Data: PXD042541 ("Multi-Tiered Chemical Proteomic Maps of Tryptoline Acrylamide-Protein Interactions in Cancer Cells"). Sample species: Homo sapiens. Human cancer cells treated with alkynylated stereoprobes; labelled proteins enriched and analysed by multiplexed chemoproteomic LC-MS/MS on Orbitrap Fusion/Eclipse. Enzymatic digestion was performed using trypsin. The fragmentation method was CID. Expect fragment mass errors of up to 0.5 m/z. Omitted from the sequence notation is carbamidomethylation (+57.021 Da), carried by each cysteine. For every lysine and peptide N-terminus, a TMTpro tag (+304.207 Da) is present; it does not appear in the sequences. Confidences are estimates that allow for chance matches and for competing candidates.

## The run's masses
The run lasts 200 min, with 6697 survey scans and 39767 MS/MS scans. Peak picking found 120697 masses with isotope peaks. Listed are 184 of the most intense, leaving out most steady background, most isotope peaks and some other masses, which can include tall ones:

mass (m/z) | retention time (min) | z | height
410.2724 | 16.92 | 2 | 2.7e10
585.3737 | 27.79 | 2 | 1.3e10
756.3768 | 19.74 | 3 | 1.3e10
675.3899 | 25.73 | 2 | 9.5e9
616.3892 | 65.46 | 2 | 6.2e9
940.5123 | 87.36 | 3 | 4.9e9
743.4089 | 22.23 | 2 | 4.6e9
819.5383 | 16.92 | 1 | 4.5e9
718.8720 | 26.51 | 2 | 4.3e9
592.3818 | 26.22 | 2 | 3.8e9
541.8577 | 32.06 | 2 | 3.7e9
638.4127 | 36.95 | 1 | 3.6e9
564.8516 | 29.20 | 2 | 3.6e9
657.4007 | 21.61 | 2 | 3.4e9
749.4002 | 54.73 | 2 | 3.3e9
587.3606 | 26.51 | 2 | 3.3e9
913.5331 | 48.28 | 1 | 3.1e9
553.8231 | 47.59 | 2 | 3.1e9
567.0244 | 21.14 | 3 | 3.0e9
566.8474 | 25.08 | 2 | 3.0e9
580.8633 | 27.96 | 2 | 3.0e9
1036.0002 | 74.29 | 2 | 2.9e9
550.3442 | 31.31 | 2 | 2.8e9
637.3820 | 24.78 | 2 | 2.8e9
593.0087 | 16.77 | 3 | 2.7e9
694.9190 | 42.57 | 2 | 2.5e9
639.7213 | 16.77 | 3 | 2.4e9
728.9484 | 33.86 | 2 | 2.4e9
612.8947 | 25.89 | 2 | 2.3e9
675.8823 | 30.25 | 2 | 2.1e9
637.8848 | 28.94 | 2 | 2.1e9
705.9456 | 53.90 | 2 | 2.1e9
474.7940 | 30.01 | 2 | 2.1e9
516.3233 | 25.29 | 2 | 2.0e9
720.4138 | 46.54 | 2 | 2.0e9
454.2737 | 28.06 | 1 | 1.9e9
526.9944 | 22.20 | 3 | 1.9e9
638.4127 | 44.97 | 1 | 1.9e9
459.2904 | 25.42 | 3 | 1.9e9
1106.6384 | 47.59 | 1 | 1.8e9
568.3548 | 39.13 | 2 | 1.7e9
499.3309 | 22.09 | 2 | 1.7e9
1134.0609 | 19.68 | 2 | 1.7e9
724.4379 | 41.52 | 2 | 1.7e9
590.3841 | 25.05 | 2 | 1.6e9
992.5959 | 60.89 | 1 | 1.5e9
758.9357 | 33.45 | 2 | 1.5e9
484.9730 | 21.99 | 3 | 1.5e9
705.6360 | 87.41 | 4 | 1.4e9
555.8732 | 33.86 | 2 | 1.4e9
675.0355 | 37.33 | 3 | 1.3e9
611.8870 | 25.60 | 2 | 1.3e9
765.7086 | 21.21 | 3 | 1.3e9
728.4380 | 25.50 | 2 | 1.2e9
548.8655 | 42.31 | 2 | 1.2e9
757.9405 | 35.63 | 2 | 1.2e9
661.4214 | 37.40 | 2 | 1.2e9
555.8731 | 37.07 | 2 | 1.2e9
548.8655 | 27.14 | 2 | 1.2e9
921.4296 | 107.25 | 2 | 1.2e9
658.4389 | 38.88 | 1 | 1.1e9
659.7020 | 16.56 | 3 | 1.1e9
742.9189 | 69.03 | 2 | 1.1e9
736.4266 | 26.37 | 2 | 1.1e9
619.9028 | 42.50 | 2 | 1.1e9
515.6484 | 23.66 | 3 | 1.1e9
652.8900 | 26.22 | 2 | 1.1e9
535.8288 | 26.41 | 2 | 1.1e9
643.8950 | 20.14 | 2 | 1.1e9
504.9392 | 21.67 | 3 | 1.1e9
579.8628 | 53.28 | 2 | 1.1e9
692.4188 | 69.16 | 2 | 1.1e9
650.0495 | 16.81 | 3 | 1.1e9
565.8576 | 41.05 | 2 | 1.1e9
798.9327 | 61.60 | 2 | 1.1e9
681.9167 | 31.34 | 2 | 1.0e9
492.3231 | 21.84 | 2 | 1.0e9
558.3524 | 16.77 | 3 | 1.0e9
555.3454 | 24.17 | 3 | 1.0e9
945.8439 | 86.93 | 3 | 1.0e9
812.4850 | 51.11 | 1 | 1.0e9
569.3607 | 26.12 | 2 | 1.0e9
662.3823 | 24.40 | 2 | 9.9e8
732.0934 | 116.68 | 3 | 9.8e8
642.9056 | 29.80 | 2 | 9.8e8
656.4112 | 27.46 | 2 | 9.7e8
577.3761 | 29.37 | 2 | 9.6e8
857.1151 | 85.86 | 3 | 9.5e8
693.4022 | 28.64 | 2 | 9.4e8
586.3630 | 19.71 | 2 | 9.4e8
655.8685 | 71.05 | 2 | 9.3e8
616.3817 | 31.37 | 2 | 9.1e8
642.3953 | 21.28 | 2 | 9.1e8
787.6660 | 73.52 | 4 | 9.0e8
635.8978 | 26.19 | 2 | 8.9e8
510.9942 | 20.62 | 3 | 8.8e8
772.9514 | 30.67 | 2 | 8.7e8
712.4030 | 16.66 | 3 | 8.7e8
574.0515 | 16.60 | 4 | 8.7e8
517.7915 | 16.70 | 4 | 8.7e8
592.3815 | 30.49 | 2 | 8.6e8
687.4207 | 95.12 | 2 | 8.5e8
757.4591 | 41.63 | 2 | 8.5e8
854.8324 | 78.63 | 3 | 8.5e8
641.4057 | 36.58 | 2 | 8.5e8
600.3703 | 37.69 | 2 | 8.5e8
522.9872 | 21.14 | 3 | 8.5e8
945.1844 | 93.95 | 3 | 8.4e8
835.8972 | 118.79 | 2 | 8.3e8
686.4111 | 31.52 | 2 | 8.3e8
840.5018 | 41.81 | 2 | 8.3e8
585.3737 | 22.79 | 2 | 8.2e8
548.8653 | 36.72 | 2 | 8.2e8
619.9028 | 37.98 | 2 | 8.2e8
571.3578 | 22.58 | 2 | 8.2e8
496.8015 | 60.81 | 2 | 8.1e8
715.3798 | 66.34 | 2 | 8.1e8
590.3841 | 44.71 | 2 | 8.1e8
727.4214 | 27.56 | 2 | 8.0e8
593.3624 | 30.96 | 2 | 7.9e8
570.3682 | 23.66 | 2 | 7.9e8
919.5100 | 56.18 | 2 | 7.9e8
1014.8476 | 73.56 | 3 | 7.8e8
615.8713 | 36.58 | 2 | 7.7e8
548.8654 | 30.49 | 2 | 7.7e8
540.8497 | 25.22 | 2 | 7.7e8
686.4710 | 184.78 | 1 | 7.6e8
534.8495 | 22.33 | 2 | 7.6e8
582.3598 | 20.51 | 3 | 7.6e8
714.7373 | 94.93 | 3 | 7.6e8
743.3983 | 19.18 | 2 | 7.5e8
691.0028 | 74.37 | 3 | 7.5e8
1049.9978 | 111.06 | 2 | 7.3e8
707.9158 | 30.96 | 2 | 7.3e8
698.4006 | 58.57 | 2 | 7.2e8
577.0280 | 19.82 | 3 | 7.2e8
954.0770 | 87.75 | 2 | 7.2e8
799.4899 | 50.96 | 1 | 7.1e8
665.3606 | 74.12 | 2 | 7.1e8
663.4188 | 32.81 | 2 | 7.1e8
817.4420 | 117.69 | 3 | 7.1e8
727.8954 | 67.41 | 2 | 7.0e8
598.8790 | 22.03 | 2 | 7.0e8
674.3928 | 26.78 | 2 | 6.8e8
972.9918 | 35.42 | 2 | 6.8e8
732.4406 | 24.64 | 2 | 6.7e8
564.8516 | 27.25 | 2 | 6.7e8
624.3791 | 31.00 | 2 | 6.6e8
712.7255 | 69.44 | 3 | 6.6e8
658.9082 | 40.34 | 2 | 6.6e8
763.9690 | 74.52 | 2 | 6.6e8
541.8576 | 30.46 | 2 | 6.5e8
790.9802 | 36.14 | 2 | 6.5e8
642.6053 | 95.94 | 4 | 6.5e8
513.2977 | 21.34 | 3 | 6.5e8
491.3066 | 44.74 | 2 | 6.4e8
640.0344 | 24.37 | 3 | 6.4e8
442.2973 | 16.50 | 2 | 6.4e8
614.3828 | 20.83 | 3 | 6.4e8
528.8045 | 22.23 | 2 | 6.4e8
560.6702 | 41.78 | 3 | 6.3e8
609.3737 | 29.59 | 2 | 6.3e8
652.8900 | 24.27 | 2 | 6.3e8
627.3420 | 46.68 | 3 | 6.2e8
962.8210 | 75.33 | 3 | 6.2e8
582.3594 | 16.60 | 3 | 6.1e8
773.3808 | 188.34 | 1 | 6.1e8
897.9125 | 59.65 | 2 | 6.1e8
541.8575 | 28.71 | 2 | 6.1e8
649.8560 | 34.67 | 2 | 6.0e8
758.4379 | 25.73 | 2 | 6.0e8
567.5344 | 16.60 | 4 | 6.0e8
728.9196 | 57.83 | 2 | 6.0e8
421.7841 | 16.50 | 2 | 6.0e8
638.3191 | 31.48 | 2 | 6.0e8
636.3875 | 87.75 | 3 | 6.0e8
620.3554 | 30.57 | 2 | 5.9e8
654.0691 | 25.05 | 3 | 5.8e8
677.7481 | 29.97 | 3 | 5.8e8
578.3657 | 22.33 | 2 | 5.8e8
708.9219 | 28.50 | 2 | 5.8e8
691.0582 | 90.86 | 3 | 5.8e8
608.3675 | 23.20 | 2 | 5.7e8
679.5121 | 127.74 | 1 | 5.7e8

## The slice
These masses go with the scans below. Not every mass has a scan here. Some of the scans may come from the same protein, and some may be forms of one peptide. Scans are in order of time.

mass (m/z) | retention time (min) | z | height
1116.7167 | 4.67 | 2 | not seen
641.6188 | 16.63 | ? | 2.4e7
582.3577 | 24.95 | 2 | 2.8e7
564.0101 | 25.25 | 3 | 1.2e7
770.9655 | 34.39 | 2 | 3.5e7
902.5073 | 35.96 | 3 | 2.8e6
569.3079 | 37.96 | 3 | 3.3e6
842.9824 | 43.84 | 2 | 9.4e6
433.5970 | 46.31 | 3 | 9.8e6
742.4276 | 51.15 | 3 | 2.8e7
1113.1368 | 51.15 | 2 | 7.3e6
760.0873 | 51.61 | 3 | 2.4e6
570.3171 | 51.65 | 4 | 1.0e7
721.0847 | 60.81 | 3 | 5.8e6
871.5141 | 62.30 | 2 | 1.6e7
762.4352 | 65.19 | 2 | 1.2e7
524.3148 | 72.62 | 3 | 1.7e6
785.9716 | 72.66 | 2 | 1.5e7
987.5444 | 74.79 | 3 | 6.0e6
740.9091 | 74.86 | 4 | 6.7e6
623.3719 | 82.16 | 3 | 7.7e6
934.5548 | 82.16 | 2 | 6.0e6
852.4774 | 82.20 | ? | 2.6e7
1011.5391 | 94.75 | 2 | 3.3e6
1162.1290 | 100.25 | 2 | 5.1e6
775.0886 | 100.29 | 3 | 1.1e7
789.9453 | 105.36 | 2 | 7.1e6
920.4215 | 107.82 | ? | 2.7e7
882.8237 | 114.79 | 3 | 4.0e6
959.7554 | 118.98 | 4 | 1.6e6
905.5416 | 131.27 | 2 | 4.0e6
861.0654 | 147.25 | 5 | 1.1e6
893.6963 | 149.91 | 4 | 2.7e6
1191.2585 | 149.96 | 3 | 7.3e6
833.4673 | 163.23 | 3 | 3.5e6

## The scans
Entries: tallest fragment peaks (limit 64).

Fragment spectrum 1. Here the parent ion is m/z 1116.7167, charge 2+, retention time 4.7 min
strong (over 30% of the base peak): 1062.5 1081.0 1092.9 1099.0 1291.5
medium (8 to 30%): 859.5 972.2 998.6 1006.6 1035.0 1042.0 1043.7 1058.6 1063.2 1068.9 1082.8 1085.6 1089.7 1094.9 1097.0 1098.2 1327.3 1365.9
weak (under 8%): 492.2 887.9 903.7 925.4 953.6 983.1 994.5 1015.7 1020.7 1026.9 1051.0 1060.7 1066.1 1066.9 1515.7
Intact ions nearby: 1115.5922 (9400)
Proposed peptide: unassigned

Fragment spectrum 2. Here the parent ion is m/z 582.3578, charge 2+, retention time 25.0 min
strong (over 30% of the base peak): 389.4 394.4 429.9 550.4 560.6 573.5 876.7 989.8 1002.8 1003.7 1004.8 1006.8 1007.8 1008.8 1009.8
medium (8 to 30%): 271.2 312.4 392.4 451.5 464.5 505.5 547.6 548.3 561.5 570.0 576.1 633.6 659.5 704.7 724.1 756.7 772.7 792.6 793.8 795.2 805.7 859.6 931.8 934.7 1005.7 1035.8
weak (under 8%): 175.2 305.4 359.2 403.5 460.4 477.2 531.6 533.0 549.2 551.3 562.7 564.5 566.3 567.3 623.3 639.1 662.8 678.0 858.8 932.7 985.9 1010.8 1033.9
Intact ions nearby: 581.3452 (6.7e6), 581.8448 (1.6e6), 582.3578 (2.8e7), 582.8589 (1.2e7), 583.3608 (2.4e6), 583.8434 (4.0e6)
Proposed peptide: SLQATALR (prob. 99%)
From: Testis-expressed protein 10 (TEX10, Q9NXF1)
Assignments:
- 175.2: y1
- 460.4: y4
- 531.6: y5
- 659.5: y6
- 772.7: y7
- 392.4: b1
- 505.5: b2
- 633.6: b3
- 704.7: b4
- 805.7: b5
- 876.7: b6
- 989.8: b7
- 858.8: b6-18
- 859.6: b6-17
- 573.5: prec-18(2+)

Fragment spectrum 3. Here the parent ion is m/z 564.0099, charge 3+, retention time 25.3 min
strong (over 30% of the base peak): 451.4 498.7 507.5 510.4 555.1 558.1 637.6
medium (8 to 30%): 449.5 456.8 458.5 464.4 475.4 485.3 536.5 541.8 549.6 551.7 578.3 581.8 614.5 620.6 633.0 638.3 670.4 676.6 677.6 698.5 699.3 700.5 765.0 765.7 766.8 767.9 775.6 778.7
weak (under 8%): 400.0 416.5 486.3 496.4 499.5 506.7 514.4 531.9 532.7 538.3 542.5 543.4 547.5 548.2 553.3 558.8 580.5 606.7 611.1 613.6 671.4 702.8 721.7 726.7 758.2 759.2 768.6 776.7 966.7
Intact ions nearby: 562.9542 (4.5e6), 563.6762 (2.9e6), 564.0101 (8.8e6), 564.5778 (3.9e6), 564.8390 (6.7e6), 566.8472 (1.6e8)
Proposed peptide: NQEVHTLIK (prob. 99%)
From: Pseudouridylate synthase PUS7L (PUS7L, Q9H0K6)
Assignments:
- 451.4: y1
- 677.6: y3
- 778.7: y4
- 458.5: y5(2+)
- 676.6: b3
- 775.6: b4
- 456.8: b5(2+)
- 507.5: b6(2+)
- 620.6: b8(2+)
- 498.7: b6-18(2+)
- 555.1: b7-18(2+)
- 558.1: prec-18(3+)
- 776.7: b4 M+1

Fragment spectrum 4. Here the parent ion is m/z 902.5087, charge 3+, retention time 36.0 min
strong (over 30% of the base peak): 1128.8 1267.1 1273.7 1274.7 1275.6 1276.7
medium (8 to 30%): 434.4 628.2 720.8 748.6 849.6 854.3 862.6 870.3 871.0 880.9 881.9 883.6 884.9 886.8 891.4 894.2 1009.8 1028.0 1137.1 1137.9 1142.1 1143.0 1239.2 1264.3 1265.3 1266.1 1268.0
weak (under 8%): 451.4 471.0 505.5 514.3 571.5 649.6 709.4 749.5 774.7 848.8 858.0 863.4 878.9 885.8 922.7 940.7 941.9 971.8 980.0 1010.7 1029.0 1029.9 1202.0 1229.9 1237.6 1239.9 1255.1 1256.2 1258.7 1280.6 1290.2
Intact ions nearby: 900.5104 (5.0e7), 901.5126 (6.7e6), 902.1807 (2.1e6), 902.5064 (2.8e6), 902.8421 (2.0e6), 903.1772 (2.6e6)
Proposed peptide: ESQVNFQEGQLNSGKK (prob. 99%)
From: Centromere protein F (CENPF, P49454)
Assignments:
- 451.4: y1
- 940.7: y3
- 471.0: y3(2+)
- 1028.0: y4
- 1142.1: y5
- 571.5: y5(2+)
- 1255.1: y6
- 628.2: y6(2+)
- 720.8: y8(2+)
- 980.0: y12(2+)
- 434.4: b1
- 649.6: b3
- 748.6: b4
- 862.6: b5
- 883.6: b13(2+) or y2
- 1009.8: b6 or y4-18
- 749.5: b4 M+1
- 863.4: b5 M+1
- 941.9: y3 M+1
- 1143.0: y5 M+1
- 1256.2: y6 M+1

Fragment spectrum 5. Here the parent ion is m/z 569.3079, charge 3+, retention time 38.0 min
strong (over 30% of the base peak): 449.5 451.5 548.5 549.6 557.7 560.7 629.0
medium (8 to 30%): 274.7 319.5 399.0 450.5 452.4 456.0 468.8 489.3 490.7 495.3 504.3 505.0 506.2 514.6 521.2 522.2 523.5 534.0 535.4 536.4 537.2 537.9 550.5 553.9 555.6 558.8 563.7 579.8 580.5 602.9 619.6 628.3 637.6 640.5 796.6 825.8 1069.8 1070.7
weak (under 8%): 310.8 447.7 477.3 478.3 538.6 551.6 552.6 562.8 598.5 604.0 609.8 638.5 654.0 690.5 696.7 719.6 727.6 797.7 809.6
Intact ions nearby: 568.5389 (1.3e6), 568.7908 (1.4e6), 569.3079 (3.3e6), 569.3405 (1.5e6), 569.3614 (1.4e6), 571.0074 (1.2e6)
Proposed peptide: M[+15.9949]TSGVTGDWK (prob. 99%)
From: NADH-ubiquinone oxidoreductase 75 kDa subunit, mitochondrial (NDUFS1, P28331)
Assignments:
- 451.5: y1
- 637.6: y2
- 319.5: y2(2+)
- 809.6: y4
- 456.0: y5(2+)
- 534.0: y7(2+)
- 640.5: b3
- 796.6: b5
- 399.0: b5(2+)
- 449.5: b6(2+)
- 1069.8: b8
- 535.4: b8(2+) or b2-18
- 563.7: prec-18(3+)
- 638.5: y2 M+1
- 797.7: b5 M+1
- 1070.7: b8 M+1

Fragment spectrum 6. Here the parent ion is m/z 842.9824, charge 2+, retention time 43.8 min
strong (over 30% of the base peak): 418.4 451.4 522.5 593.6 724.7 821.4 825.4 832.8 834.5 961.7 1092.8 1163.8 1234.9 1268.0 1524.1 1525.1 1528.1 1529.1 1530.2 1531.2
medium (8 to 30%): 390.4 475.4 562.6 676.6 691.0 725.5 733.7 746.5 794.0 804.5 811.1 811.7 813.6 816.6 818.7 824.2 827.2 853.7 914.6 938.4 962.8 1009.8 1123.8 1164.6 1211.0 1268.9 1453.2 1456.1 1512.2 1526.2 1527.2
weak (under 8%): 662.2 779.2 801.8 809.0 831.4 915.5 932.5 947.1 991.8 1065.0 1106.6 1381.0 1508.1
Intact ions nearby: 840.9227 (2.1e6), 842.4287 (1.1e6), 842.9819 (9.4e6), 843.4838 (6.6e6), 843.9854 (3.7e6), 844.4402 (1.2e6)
Proposed peptide: IGSNGVEMAAK (prob. 99%)
From: Splicing regulator SDE2 (SDE2, Q6IQ49)
Assignments:
- 451.4: y1
- 522.5: y2
- 593.6: y3
- 724.7: y4
- 853.7: y5
- 1009.8: y7
- 1123.8: y8
- 1211.0: y9
- 1268.0: y10
- 418.4: b1
- 475.4: b2
- 562.6: b3
- 676.6: b4
- 733.7: b5
- 832.8: b6
- 961.7: b7
- 1092.8: b8
- 1163.8: b9
- 1234.9: b10
- 991.8: y7-18
- 390.4: a1
- 725.5: y4 M+1
- 962.8: b7 M+1
- 1268.9: y10 M+1

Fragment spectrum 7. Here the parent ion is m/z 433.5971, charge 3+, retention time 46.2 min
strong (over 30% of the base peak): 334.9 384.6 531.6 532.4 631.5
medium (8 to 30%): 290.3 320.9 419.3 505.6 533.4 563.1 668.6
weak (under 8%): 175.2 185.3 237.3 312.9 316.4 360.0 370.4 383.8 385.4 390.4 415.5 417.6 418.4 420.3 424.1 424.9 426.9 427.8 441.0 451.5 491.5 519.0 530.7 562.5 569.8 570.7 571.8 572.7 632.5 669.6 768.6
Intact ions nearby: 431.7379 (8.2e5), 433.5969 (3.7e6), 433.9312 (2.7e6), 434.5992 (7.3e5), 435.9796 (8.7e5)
Proposed peptide: LLHVIEDR (prob. 99%)
From: Centromere protein F (CENPF, P49454)
Assignments:
- 175.2: y1
- 290.3: y2
- 419.3: y3
- 532.4: y4
- 631.5: y5
- 768.6: y6
- 418.4: b1
- 531.6: b2
- 668.6: b3
- 334.9: b3(2+)
- 384.6: b4(2+)
- 441.0: b5(2+)
- 505.6: b6(2+)
- 563.1: b7(2+)
- 420.3: y3 M+1
- 533.4: y4 M+1
- 632.5: y5 M+1
- 669.6: b3 M+1

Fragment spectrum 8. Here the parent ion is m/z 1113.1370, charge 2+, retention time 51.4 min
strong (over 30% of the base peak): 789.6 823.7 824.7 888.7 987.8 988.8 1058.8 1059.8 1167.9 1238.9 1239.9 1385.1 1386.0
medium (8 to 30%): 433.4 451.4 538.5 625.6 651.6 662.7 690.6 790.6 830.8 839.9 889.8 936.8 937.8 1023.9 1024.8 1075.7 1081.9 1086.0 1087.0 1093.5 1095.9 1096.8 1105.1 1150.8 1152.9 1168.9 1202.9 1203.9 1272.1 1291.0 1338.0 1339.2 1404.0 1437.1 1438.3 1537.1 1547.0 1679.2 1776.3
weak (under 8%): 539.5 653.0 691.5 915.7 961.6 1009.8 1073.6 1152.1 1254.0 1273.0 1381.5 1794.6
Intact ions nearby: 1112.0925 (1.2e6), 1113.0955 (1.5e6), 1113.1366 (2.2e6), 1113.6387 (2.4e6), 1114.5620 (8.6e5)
Proposed peptide: QQEVVVAGSSLPTSSK (prob. 99%)
From: Golgi resident protein GCP60 (ACBD3, Q9H3P7)
Assignments:
- 451.4: y1
- 538.5: y2
- 625.6: y3
- 823.7: y5
- 936.8: y6
- 1023.9: y7
- 1167.9: y9
- 1238.9: y10
- 1338.0: y11
- 1437.1: y12
- 433.4: b1
- 690.6: b3
- 789.6: b4
- 888.7: b5
- 987.8: b6
- 1058.8: b7
- 1202.9: b9
- 1150.8: y9-17
- 662.7: a3
- 691.5: b3 M+1
- 790.6: b4 M+1
- 824.7: y5 M+1
- 889.8: b5 M+1
- 988.8: b6 M+1
- 1059.8: b7 M+1
- 1168.9: y9 M+1

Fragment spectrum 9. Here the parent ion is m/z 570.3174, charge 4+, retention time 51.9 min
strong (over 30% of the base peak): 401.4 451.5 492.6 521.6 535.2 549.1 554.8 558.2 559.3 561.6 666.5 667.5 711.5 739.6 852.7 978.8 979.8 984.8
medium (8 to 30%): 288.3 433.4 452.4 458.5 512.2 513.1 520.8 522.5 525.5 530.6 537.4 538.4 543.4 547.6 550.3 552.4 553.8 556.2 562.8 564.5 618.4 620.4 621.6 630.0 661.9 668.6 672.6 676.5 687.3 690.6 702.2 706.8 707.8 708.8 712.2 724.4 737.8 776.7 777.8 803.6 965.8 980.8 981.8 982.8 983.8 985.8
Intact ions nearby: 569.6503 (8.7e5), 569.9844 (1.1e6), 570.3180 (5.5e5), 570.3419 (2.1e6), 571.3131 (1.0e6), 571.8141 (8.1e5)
Proposed peptide: QQDETHKLESWLR (prob. 99%)
From: Testis-expressed protein 10 (TEX10, Q9NXF1)
Assignments:
- 288.3: y2
- 690.6: y5
- 803.6: y6
- 687.3: y8(2+)
- 737.8: y9(2+)
- 535.2: y10(3+)
- 433.4: b1
- 676.5: b3
- 672.6: y5-18
- 561.6: y4 or b2

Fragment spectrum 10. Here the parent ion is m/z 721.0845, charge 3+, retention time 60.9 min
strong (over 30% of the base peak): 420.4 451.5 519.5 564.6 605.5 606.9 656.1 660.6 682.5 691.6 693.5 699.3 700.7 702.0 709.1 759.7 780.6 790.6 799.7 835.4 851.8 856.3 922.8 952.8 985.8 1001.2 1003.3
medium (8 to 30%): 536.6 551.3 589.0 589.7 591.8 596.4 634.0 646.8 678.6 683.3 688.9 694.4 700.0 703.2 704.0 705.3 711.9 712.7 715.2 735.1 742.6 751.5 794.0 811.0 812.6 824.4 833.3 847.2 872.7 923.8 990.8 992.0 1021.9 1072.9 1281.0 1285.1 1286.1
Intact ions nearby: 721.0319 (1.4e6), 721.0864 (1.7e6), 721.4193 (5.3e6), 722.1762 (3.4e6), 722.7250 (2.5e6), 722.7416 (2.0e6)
Proposed peptide: ILEVPESHTASELK (prob. 99%)
From: Meiosis regulator and mRNA stability factor 1 (MARF1, Q9Y4F3)
Assignments:
- 451.5: y1
- 564.6: y2
- 693.5: y3
- 780.6: y4
- 851.8: y5
- 952.8: y6
- 589.0: y8(2+)
- 702.0: y10(2+)
- 751.5: y11(2+)
- 872.7: y13(2+)
- 660.6: b3
- 759.7: b4
- 985.8: b6
- 1072.9: b7
- 605.5: b8(2+)
- 656.1: b9(2+)
- 691.6: b10(2+)
- 735.1: b11(2+)
- 799.7: b12(2+)
- 856.3: b13(2+)
- 847.2: b13-18(2+)
- 715.2: prec-18(3+)
- 694.4: y3 M+1

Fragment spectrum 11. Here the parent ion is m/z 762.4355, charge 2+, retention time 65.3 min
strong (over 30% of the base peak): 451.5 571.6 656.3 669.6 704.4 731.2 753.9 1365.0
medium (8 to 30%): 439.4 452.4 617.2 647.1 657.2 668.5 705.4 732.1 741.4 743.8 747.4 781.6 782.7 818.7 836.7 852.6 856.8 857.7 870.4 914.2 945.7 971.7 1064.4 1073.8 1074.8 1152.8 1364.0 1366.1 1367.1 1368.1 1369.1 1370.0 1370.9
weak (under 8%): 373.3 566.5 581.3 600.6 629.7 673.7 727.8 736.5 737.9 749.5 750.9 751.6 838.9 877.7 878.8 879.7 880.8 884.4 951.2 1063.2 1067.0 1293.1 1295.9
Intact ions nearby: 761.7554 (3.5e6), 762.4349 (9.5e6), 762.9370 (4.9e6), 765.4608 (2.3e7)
Proposed peptide: FTDIYEK (prob. 90%)
From: Meiosis regulator and mRNA stability factor 1 (MARF1, Q9Y4F3)
Assignments:
- 451.5: y1
- 856.8: y4
- 971.7: y5
- 452.4: b1
- 668.5: b3
- 781.6: b4
- 1073.8: b6
- 753.9: prec-18(2+)

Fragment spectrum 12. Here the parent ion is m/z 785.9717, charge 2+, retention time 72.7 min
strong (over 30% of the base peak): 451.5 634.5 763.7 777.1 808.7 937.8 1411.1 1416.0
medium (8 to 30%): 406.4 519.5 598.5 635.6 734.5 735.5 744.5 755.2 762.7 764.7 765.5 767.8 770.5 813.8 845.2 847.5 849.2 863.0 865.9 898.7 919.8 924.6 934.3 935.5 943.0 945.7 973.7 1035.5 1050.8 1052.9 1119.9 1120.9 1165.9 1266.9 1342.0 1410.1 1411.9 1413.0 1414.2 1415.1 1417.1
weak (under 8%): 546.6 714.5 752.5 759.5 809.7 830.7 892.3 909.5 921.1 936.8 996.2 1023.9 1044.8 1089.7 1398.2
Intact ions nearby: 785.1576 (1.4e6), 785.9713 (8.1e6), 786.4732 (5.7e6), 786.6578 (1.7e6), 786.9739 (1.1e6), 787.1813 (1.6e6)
Proposed peptide: TIDEPIFK (prob. 99%)
From: Pseudouridylate synthase PUS7L (PUS7L, Q9H0K6)
Assignments:
- 451.5: y1
- 598.5: y2
- 808.7: y4
- 937.8: y5
- 1052.9: y6
- 1165.9: y7
- 406.4: b1
- 519.5: b2
- 634.5: b3
- 763.7: b4
- 973.7: b6
- 1120.9: b7
- 735.5: a4
- 945.7: a6
- 777.1: prec-18(2+)
- 635.6: b3 M+1
- 764.7: b4 M+1
- 809.7: y4 M+1

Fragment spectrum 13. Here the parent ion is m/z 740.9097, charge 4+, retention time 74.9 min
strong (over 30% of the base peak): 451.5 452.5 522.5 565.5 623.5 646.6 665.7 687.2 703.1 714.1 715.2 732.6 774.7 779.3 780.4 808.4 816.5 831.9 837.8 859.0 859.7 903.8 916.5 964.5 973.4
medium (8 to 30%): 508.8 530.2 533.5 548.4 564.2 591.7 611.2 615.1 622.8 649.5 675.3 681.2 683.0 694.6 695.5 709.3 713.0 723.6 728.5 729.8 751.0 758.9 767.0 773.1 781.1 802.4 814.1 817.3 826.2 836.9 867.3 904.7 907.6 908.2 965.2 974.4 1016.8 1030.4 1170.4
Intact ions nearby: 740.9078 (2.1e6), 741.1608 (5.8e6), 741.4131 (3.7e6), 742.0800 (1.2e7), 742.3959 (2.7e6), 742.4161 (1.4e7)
Proposed peptide: EVIQELNNCQVTVAHINATAK (prob. 99%)
From: Meiosis regulator and mRNA stability factor 1 (MARF1, Q9Y4F3)
Assignments:
- 451.5: y1
- 522.5: y2
- 623.5: y3
- 694.6: y4
- 808.4: y5
- 615.1: y9(2+)
- 665.7: y10(2+)
- 715.2: y11(2+)
- 779.3: y12(2+)
- 859.0: y13(2+)
- 973.4: y15(2+)
- 649.5: y15(3+)
- 533.5: b2
- 646.6: b3
- 774.7: b4
- 903.8: b5
- 1016.8: b6
- 767.0: b10(2+)
- 816.5: b11(2+)
- 867.3: b12(2+)
- 695.5: y4 M+1
- 904.7: b5 M+1

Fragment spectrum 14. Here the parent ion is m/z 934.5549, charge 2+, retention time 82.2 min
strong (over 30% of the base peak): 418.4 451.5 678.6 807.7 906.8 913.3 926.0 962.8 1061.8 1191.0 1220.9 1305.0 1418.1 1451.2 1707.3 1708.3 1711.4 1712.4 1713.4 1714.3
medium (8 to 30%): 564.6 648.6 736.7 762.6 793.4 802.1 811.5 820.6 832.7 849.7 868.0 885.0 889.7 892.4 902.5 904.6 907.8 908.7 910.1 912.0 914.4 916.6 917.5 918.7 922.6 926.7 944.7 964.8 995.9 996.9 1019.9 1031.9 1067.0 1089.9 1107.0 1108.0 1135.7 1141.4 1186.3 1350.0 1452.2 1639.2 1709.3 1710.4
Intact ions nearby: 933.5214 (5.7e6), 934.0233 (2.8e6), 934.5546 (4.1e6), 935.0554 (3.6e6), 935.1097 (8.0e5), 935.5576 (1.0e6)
Proposed peptide: ITENSIVENLK (prob. 99%)
From: Unconventional myosin-Ie (MYO1E, Q12965)
Assignments:
- 451.5: y1
- 564.6: y2
- 678.6: y3
- 807.7: y4
- 906.8: y5
- 1019.9: y6
- 1107.0: y7
- 1220.9: y8
- 1350.0: y9
- 1451.2: y10
- 418.4: b1
- 648.6: b3
- 762.6: b4
- 849.7: b5
- 962.8: b6
- 1061.8: b7
- 1191.0: b8
- 1305.0: b9
- 1418.1: b10
- 889.7: y5-17
- 1089.9: y7-17
- 832.7: b5-17
- 944.7: b6-18
- 926.0: prec-18(2+)
- 907.8: y5 M+1
- 1108.0: y7 M+1
- 1452.2: y10 M+1

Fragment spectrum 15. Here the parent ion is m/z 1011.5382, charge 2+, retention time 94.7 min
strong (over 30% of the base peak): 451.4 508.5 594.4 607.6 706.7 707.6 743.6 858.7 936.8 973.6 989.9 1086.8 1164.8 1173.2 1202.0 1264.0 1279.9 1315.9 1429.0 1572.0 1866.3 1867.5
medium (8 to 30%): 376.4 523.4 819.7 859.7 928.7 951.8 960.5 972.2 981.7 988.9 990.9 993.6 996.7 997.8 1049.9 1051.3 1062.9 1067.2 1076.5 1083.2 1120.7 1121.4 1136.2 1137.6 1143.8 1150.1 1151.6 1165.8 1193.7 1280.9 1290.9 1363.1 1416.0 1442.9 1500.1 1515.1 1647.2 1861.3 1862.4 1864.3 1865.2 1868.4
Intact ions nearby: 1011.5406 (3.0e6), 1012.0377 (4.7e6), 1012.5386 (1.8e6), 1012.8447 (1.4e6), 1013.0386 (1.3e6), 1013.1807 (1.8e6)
Proposed peptide: AFALNDLDDYEK (prob. 99%)
From: Tubulin--tyrosine ligase-like protein 12 (TTLL12, Q14166)
Assignments:
- 451.4: y1
- 743.6: y3
- 858.7: y4
- 973.6: y5
- 1086.8: y6
- 1202.0: y7
- 1315.9: y8
- 1429.0: y9
- 1500.1: y10
- 1647.2: y11
- 376.4: b1
- 523.4: b2
- 594.4: b3
- 936.8: b6
- 1049.9: b7
- 1164.8: b8
- 1279.9: b9
- 1442.9: b10
- 1572.0: b11
- 859.7: y4 M+1
- 1165.8: b8 M+1
- 1280.9: b9 M+1

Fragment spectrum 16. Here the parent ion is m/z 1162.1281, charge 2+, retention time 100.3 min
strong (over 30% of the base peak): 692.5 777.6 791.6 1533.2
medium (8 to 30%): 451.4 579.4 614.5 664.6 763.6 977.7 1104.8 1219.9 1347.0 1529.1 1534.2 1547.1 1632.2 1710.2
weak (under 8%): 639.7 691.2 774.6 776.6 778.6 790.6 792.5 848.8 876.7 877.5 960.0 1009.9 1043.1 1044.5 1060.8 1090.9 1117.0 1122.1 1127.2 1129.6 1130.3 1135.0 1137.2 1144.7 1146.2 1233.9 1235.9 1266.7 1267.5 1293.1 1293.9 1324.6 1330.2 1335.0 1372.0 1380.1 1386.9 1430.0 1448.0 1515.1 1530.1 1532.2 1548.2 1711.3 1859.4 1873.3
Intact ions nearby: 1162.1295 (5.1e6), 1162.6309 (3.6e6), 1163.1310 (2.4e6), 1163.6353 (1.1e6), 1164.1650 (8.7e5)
Proposed peptide: CNLVPTDEITVYYK (prob. 99%)
From: Isoleucine--tRNA ligase, cytoplasmic (IARS1, P41252)
Assignments:
- 451.4: y1
- 614.5: y2
- 777.6: y3
- 876.7: y4
- 977.7: y5
- 1090.9: y6
- 1219.9: y7
- 1335.0: y8
- 1533.2: y10
- 1632.2: y11
- 1859.4: y13
- 579.4: b2
- 692.5: b3
- 791.6: b4
- 1104.8: b7
- 1233.9: b8
- 1347.0: b9
- 1448.0: b10
- 1547.1: b11
- 1710.2: b12
- 1873.3: b13
- 1515.1: y10-18
- 774.6: b4-17
- 1430.0: b10-18
- 1529.1: b11-18
- 664.6: a3
- 763.6: a4
- 778.6: y3 M+1
- 792.5: b4 M+1
- 1534.2: y10 M+1
- 1548.2: b11 M+1
- 1711.3: b12 M+1

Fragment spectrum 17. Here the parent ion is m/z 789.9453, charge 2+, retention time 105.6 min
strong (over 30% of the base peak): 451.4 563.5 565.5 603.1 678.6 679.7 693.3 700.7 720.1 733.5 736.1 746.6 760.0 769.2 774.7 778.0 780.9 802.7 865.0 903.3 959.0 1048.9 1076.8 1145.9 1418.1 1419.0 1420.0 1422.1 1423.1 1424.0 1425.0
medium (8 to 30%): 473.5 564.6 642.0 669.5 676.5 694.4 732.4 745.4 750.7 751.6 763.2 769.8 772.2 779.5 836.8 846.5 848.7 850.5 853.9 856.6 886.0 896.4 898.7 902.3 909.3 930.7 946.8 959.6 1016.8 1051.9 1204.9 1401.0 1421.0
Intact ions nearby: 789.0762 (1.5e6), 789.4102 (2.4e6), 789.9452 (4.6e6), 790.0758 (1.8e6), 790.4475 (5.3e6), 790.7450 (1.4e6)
Proposed peptide: EELTWLQSLR (prob. 90%)
From: Testis-expressed protein 10 (TEX10, Q9NXF1)
Assignments:
- 802.7: y6
- 1016.8: y8
- 1145.9: y9
- 563.5: b2
- 676.5: b3
- 1076.8: b6
- 1204.9: b7
- 780.9: prec-18(2+)

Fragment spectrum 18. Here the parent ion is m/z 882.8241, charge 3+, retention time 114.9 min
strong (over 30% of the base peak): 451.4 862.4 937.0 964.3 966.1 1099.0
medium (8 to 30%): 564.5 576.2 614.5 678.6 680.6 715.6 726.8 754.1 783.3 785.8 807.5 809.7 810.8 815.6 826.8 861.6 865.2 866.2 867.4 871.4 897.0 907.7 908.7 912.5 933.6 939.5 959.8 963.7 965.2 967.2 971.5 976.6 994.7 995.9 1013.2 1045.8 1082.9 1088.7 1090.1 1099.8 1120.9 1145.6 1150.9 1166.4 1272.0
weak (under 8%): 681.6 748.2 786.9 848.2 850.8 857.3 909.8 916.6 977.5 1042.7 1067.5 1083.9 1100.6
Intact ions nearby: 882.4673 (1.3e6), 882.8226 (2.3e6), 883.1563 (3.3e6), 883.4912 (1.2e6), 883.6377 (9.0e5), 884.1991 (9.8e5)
Proposed peptide: YLVGGLSGVDEGLSSTENLK (prob. 99%)
From: Testis-expressed protein 10 (TEX10, Q9NXF1)
Assignments:
- 451.4: y1
- 564.5: y2
- 678.6: y3
- 807.5: y4
- 995.9: y6
- 1082.9: y7
- 680.6: b3
- 907.7: b6
- 994.7: b7
- 1150.9: b9
- 726.8: b12(2+)
- 783.3: b13(2+)
- 1099.0: b19(2+)
- 826.8: b14(2+) or y13(2+)
- 681.6: b3 M+1
- 1083.9: y7 M+1

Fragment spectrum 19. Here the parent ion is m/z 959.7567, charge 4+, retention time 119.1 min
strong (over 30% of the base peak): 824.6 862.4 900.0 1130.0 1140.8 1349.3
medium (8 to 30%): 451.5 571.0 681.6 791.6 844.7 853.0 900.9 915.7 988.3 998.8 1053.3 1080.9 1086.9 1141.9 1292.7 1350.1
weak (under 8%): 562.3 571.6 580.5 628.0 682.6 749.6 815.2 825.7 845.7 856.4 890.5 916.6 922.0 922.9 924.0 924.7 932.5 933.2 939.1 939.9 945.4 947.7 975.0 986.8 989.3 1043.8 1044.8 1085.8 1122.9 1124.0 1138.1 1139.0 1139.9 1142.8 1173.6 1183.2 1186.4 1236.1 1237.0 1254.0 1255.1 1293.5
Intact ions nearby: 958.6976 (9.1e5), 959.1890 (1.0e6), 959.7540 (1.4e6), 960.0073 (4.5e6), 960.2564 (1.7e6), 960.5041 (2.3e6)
Proposed peptide: DCFIIYQGHHGDVGAPIADVILPGAAYTEK (prob. 99%)
From: NADH-ubiquinone oxidoreductase 75 kDa subunit, mitochondrial (NDUFS1, P28331)
Assignments:
- 451.5: y1
- 681.6: y3
- 844.7: y4
- 915.7: y5
- 1043.8: y7
- 1140.8: y8
- 571.0: y8(2+)
- 1254.0: y9
- 988.3: b15(2+)
- 1186.4: b19(2+)
- 682.6: y3 M+1
- 845.7: y4 M+1
- 916.6: y5 M+1
- 1044.8: y7 M+1
- 1141.9: y8 M+1
- 1255.1: y9 M+1

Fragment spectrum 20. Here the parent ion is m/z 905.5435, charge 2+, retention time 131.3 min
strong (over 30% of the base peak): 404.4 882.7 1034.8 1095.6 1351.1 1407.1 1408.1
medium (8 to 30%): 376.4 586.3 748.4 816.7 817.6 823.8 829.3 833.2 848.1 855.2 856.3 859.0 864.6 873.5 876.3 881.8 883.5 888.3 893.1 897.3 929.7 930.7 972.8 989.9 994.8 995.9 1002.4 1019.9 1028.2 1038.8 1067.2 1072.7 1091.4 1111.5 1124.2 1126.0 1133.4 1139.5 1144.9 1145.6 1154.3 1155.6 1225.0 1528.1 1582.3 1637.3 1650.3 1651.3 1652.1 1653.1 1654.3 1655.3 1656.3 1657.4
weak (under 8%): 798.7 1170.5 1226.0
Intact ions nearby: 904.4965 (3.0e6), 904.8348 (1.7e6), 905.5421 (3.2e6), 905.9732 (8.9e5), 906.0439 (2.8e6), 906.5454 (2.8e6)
Proposed peptide: VGPEELPVVGQLLR (prob. 90%)
From: Testis-expressed protein 10 (TEX10, Q9NXF1)
Assignments:
- 586.3: y5
- 881.8: y8
- 994.8: y9
- 1407.1: y13
- 404.4: b1
- 816.7: b5
- 929.7: b6
- 1126.0: b8
- 1225.0: b9
- 864.6: y8-17
- 798.7: b5-18
- 376.4: a1
- 1226.0: b9 M+1

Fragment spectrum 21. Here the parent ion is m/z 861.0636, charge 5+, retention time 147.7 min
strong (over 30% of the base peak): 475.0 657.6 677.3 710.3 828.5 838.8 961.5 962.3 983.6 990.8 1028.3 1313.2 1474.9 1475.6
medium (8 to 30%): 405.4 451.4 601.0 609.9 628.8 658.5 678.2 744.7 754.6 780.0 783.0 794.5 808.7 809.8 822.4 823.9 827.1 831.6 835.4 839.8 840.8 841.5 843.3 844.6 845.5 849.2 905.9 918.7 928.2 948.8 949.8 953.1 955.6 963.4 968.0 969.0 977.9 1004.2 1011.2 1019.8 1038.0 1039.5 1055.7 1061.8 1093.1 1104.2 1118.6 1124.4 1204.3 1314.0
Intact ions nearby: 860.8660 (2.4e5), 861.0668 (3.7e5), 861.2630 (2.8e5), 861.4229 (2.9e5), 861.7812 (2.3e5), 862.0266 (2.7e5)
Proposed peptide: unidentified

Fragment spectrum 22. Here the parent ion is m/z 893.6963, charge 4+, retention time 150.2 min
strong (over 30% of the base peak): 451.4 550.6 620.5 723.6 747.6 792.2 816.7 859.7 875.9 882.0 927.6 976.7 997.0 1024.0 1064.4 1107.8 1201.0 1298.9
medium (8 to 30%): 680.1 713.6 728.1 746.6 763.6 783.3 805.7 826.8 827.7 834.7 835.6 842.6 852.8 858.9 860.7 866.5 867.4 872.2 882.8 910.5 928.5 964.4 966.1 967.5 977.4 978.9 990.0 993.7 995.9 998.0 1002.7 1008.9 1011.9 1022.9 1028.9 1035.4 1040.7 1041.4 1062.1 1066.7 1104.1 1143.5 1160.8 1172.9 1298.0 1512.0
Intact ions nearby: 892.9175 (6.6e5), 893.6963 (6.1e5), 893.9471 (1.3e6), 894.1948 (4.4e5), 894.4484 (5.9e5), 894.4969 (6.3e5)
Proposed peptide: DSLPVCPVDASGCFTTEVTDFAGQYVK (prob. 90%)
From: Isoleucine--tRNA ligase, cytoplasmic (IARS1, P41252)
Assignments:
- 451.4: y1
- 550.6: y2
- 713.6: y3
- 882.0: y13(2+)
- 1064.4: y16(2+)
- 1107.8: y17(2+)
- 1143.5: y18(2+)
- 1201.0: y19(2+)
- 1298.9: y21(2+)
- 620.5: b3
- 816.7: b5
- 976.7: b6
- 1172.9: b8
- 1512.0: b25(2+)
- 1062.1: b17-18(2+)

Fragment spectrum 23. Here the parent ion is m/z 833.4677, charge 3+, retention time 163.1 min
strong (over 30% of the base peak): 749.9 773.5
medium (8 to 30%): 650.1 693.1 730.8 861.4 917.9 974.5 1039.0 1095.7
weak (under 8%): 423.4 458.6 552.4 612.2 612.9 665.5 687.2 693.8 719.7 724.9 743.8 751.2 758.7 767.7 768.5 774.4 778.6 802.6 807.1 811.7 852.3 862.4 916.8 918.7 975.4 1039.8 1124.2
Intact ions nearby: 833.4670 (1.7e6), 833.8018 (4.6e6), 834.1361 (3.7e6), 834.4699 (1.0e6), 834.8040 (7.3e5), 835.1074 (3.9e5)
Proposed peptide: no reliable match

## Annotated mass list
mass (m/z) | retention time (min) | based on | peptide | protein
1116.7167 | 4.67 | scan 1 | unknown | -
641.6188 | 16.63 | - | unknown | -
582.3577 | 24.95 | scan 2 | SLQATALR | TEX10
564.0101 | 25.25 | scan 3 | NQEVHTLIK | PUS7L
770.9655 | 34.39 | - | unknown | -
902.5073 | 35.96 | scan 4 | ESQVNFQEGQLNSGKK | CENPF
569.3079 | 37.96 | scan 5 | M[+15.9949]TSGVTGDWK | NDUFS1
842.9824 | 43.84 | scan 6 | IGSNGVEMAAK | SDE2
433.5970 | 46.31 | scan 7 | LLHVIEDR | CENPF
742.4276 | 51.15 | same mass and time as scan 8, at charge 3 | QQEVVVAGSSLPTSSK | ACBD3
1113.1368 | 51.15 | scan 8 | QQEVVVAGSSLPTSSK | ACBD3
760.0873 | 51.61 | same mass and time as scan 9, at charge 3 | QQDETHKLESWLR | TEX10
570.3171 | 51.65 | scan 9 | QQDETHKLESWLR | TEX10
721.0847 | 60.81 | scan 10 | ILEVPESHTASELK | MARF1
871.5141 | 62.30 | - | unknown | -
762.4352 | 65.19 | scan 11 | FTDIYEK | MARF1
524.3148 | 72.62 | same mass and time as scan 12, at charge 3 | TIDEPIFK | PUS7L
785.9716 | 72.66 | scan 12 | TIDEPIFK | PUS7L
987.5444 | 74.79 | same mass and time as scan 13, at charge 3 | EVIQELNNCQVTVAHINATAK | MARF1
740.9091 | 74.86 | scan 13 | EVIQELNNCQVTVAHINATAK | MARF1
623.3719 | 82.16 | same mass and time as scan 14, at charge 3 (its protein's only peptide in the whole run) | ITENSIVENLK | MYO1E (rests on one peptide)
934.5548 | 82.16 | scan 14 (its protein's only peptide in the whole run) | ITENSIVENLK | MYO1E (rests on one peptide)
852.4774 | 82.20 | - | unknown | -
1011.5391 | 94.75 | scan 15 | AFALNDLDDYEK | TTLL12
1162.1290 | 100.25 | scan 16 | CNLVPTDEITVYYK | IARS1
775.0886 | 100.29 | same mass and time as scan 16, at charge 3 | CNLVPTDEITVYYK | IARS1
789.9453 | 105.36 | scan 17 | EELTWLQSLR | TEX10
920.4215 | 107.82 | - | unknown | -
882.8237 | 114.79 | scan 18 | YLVGGLSGVDEGLSSTENLK | TEX10
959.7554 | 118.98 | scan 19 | DCFIIYQGHHGDVGAPIADVILPGAAYTEK | NDUFS1
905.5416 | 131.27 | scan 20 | VGPEELPVVGQLLR | TEX10
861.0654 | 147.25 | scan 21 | unknown | -
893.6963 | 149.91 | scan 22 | DSLPVCPVDASGCFTTEVTDFAGQYVK | IARS1
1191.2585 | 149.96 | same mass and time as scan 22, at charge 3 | DSLPVCPVDASGCFTTEVTDFAGQYVK | IARS1
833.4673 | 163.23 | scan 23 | unknown | -

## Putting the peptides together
- Scans 2, 9, 17, 18 and 20: 5 peptides of Testis-expressed protein 10 (TEX10, Q9NXF1). These scans cover residues 299-318, 372-384, 591-598, 694-703 and 852-865 of its 929 residues.
- Scans 3 and 12: 2 peptides of Pseudouridylate synthase PUS7L (PUS7L, Q9H0K6). These scans cover residues 49-56 and 85-93 of its 701 residues.
- Scans 4 and 7: 2 peptides of Centromere protein F (CENPF, P49454). These scans cover residues 94-109 and 1786-1793 of its 3114 residues.
- Scans 5 and 19: 2 peptides of NADH-ubiquinone oxidoreductase 75 kDa subunit, mitochondrial (NDUFS1, P28331). These scans cover residues 502-511 and 563-592 of its 727 residues.
- Scans 10, 11 and 13: 3 peptides of Meiosis regulator and mRNA stability factor 1 (MARF1, Q9Y4F3). These scans cover residues 402-422, 900-906 and 1585-1598 of its 1742 residues.
- Scans 16 and 22: 2 peptides of Isoleucine--tRNA ligase, cytoplasmic (IARS1, P41252). These scans cover residues 345-371 and 1001-1014 of its 1262 residues.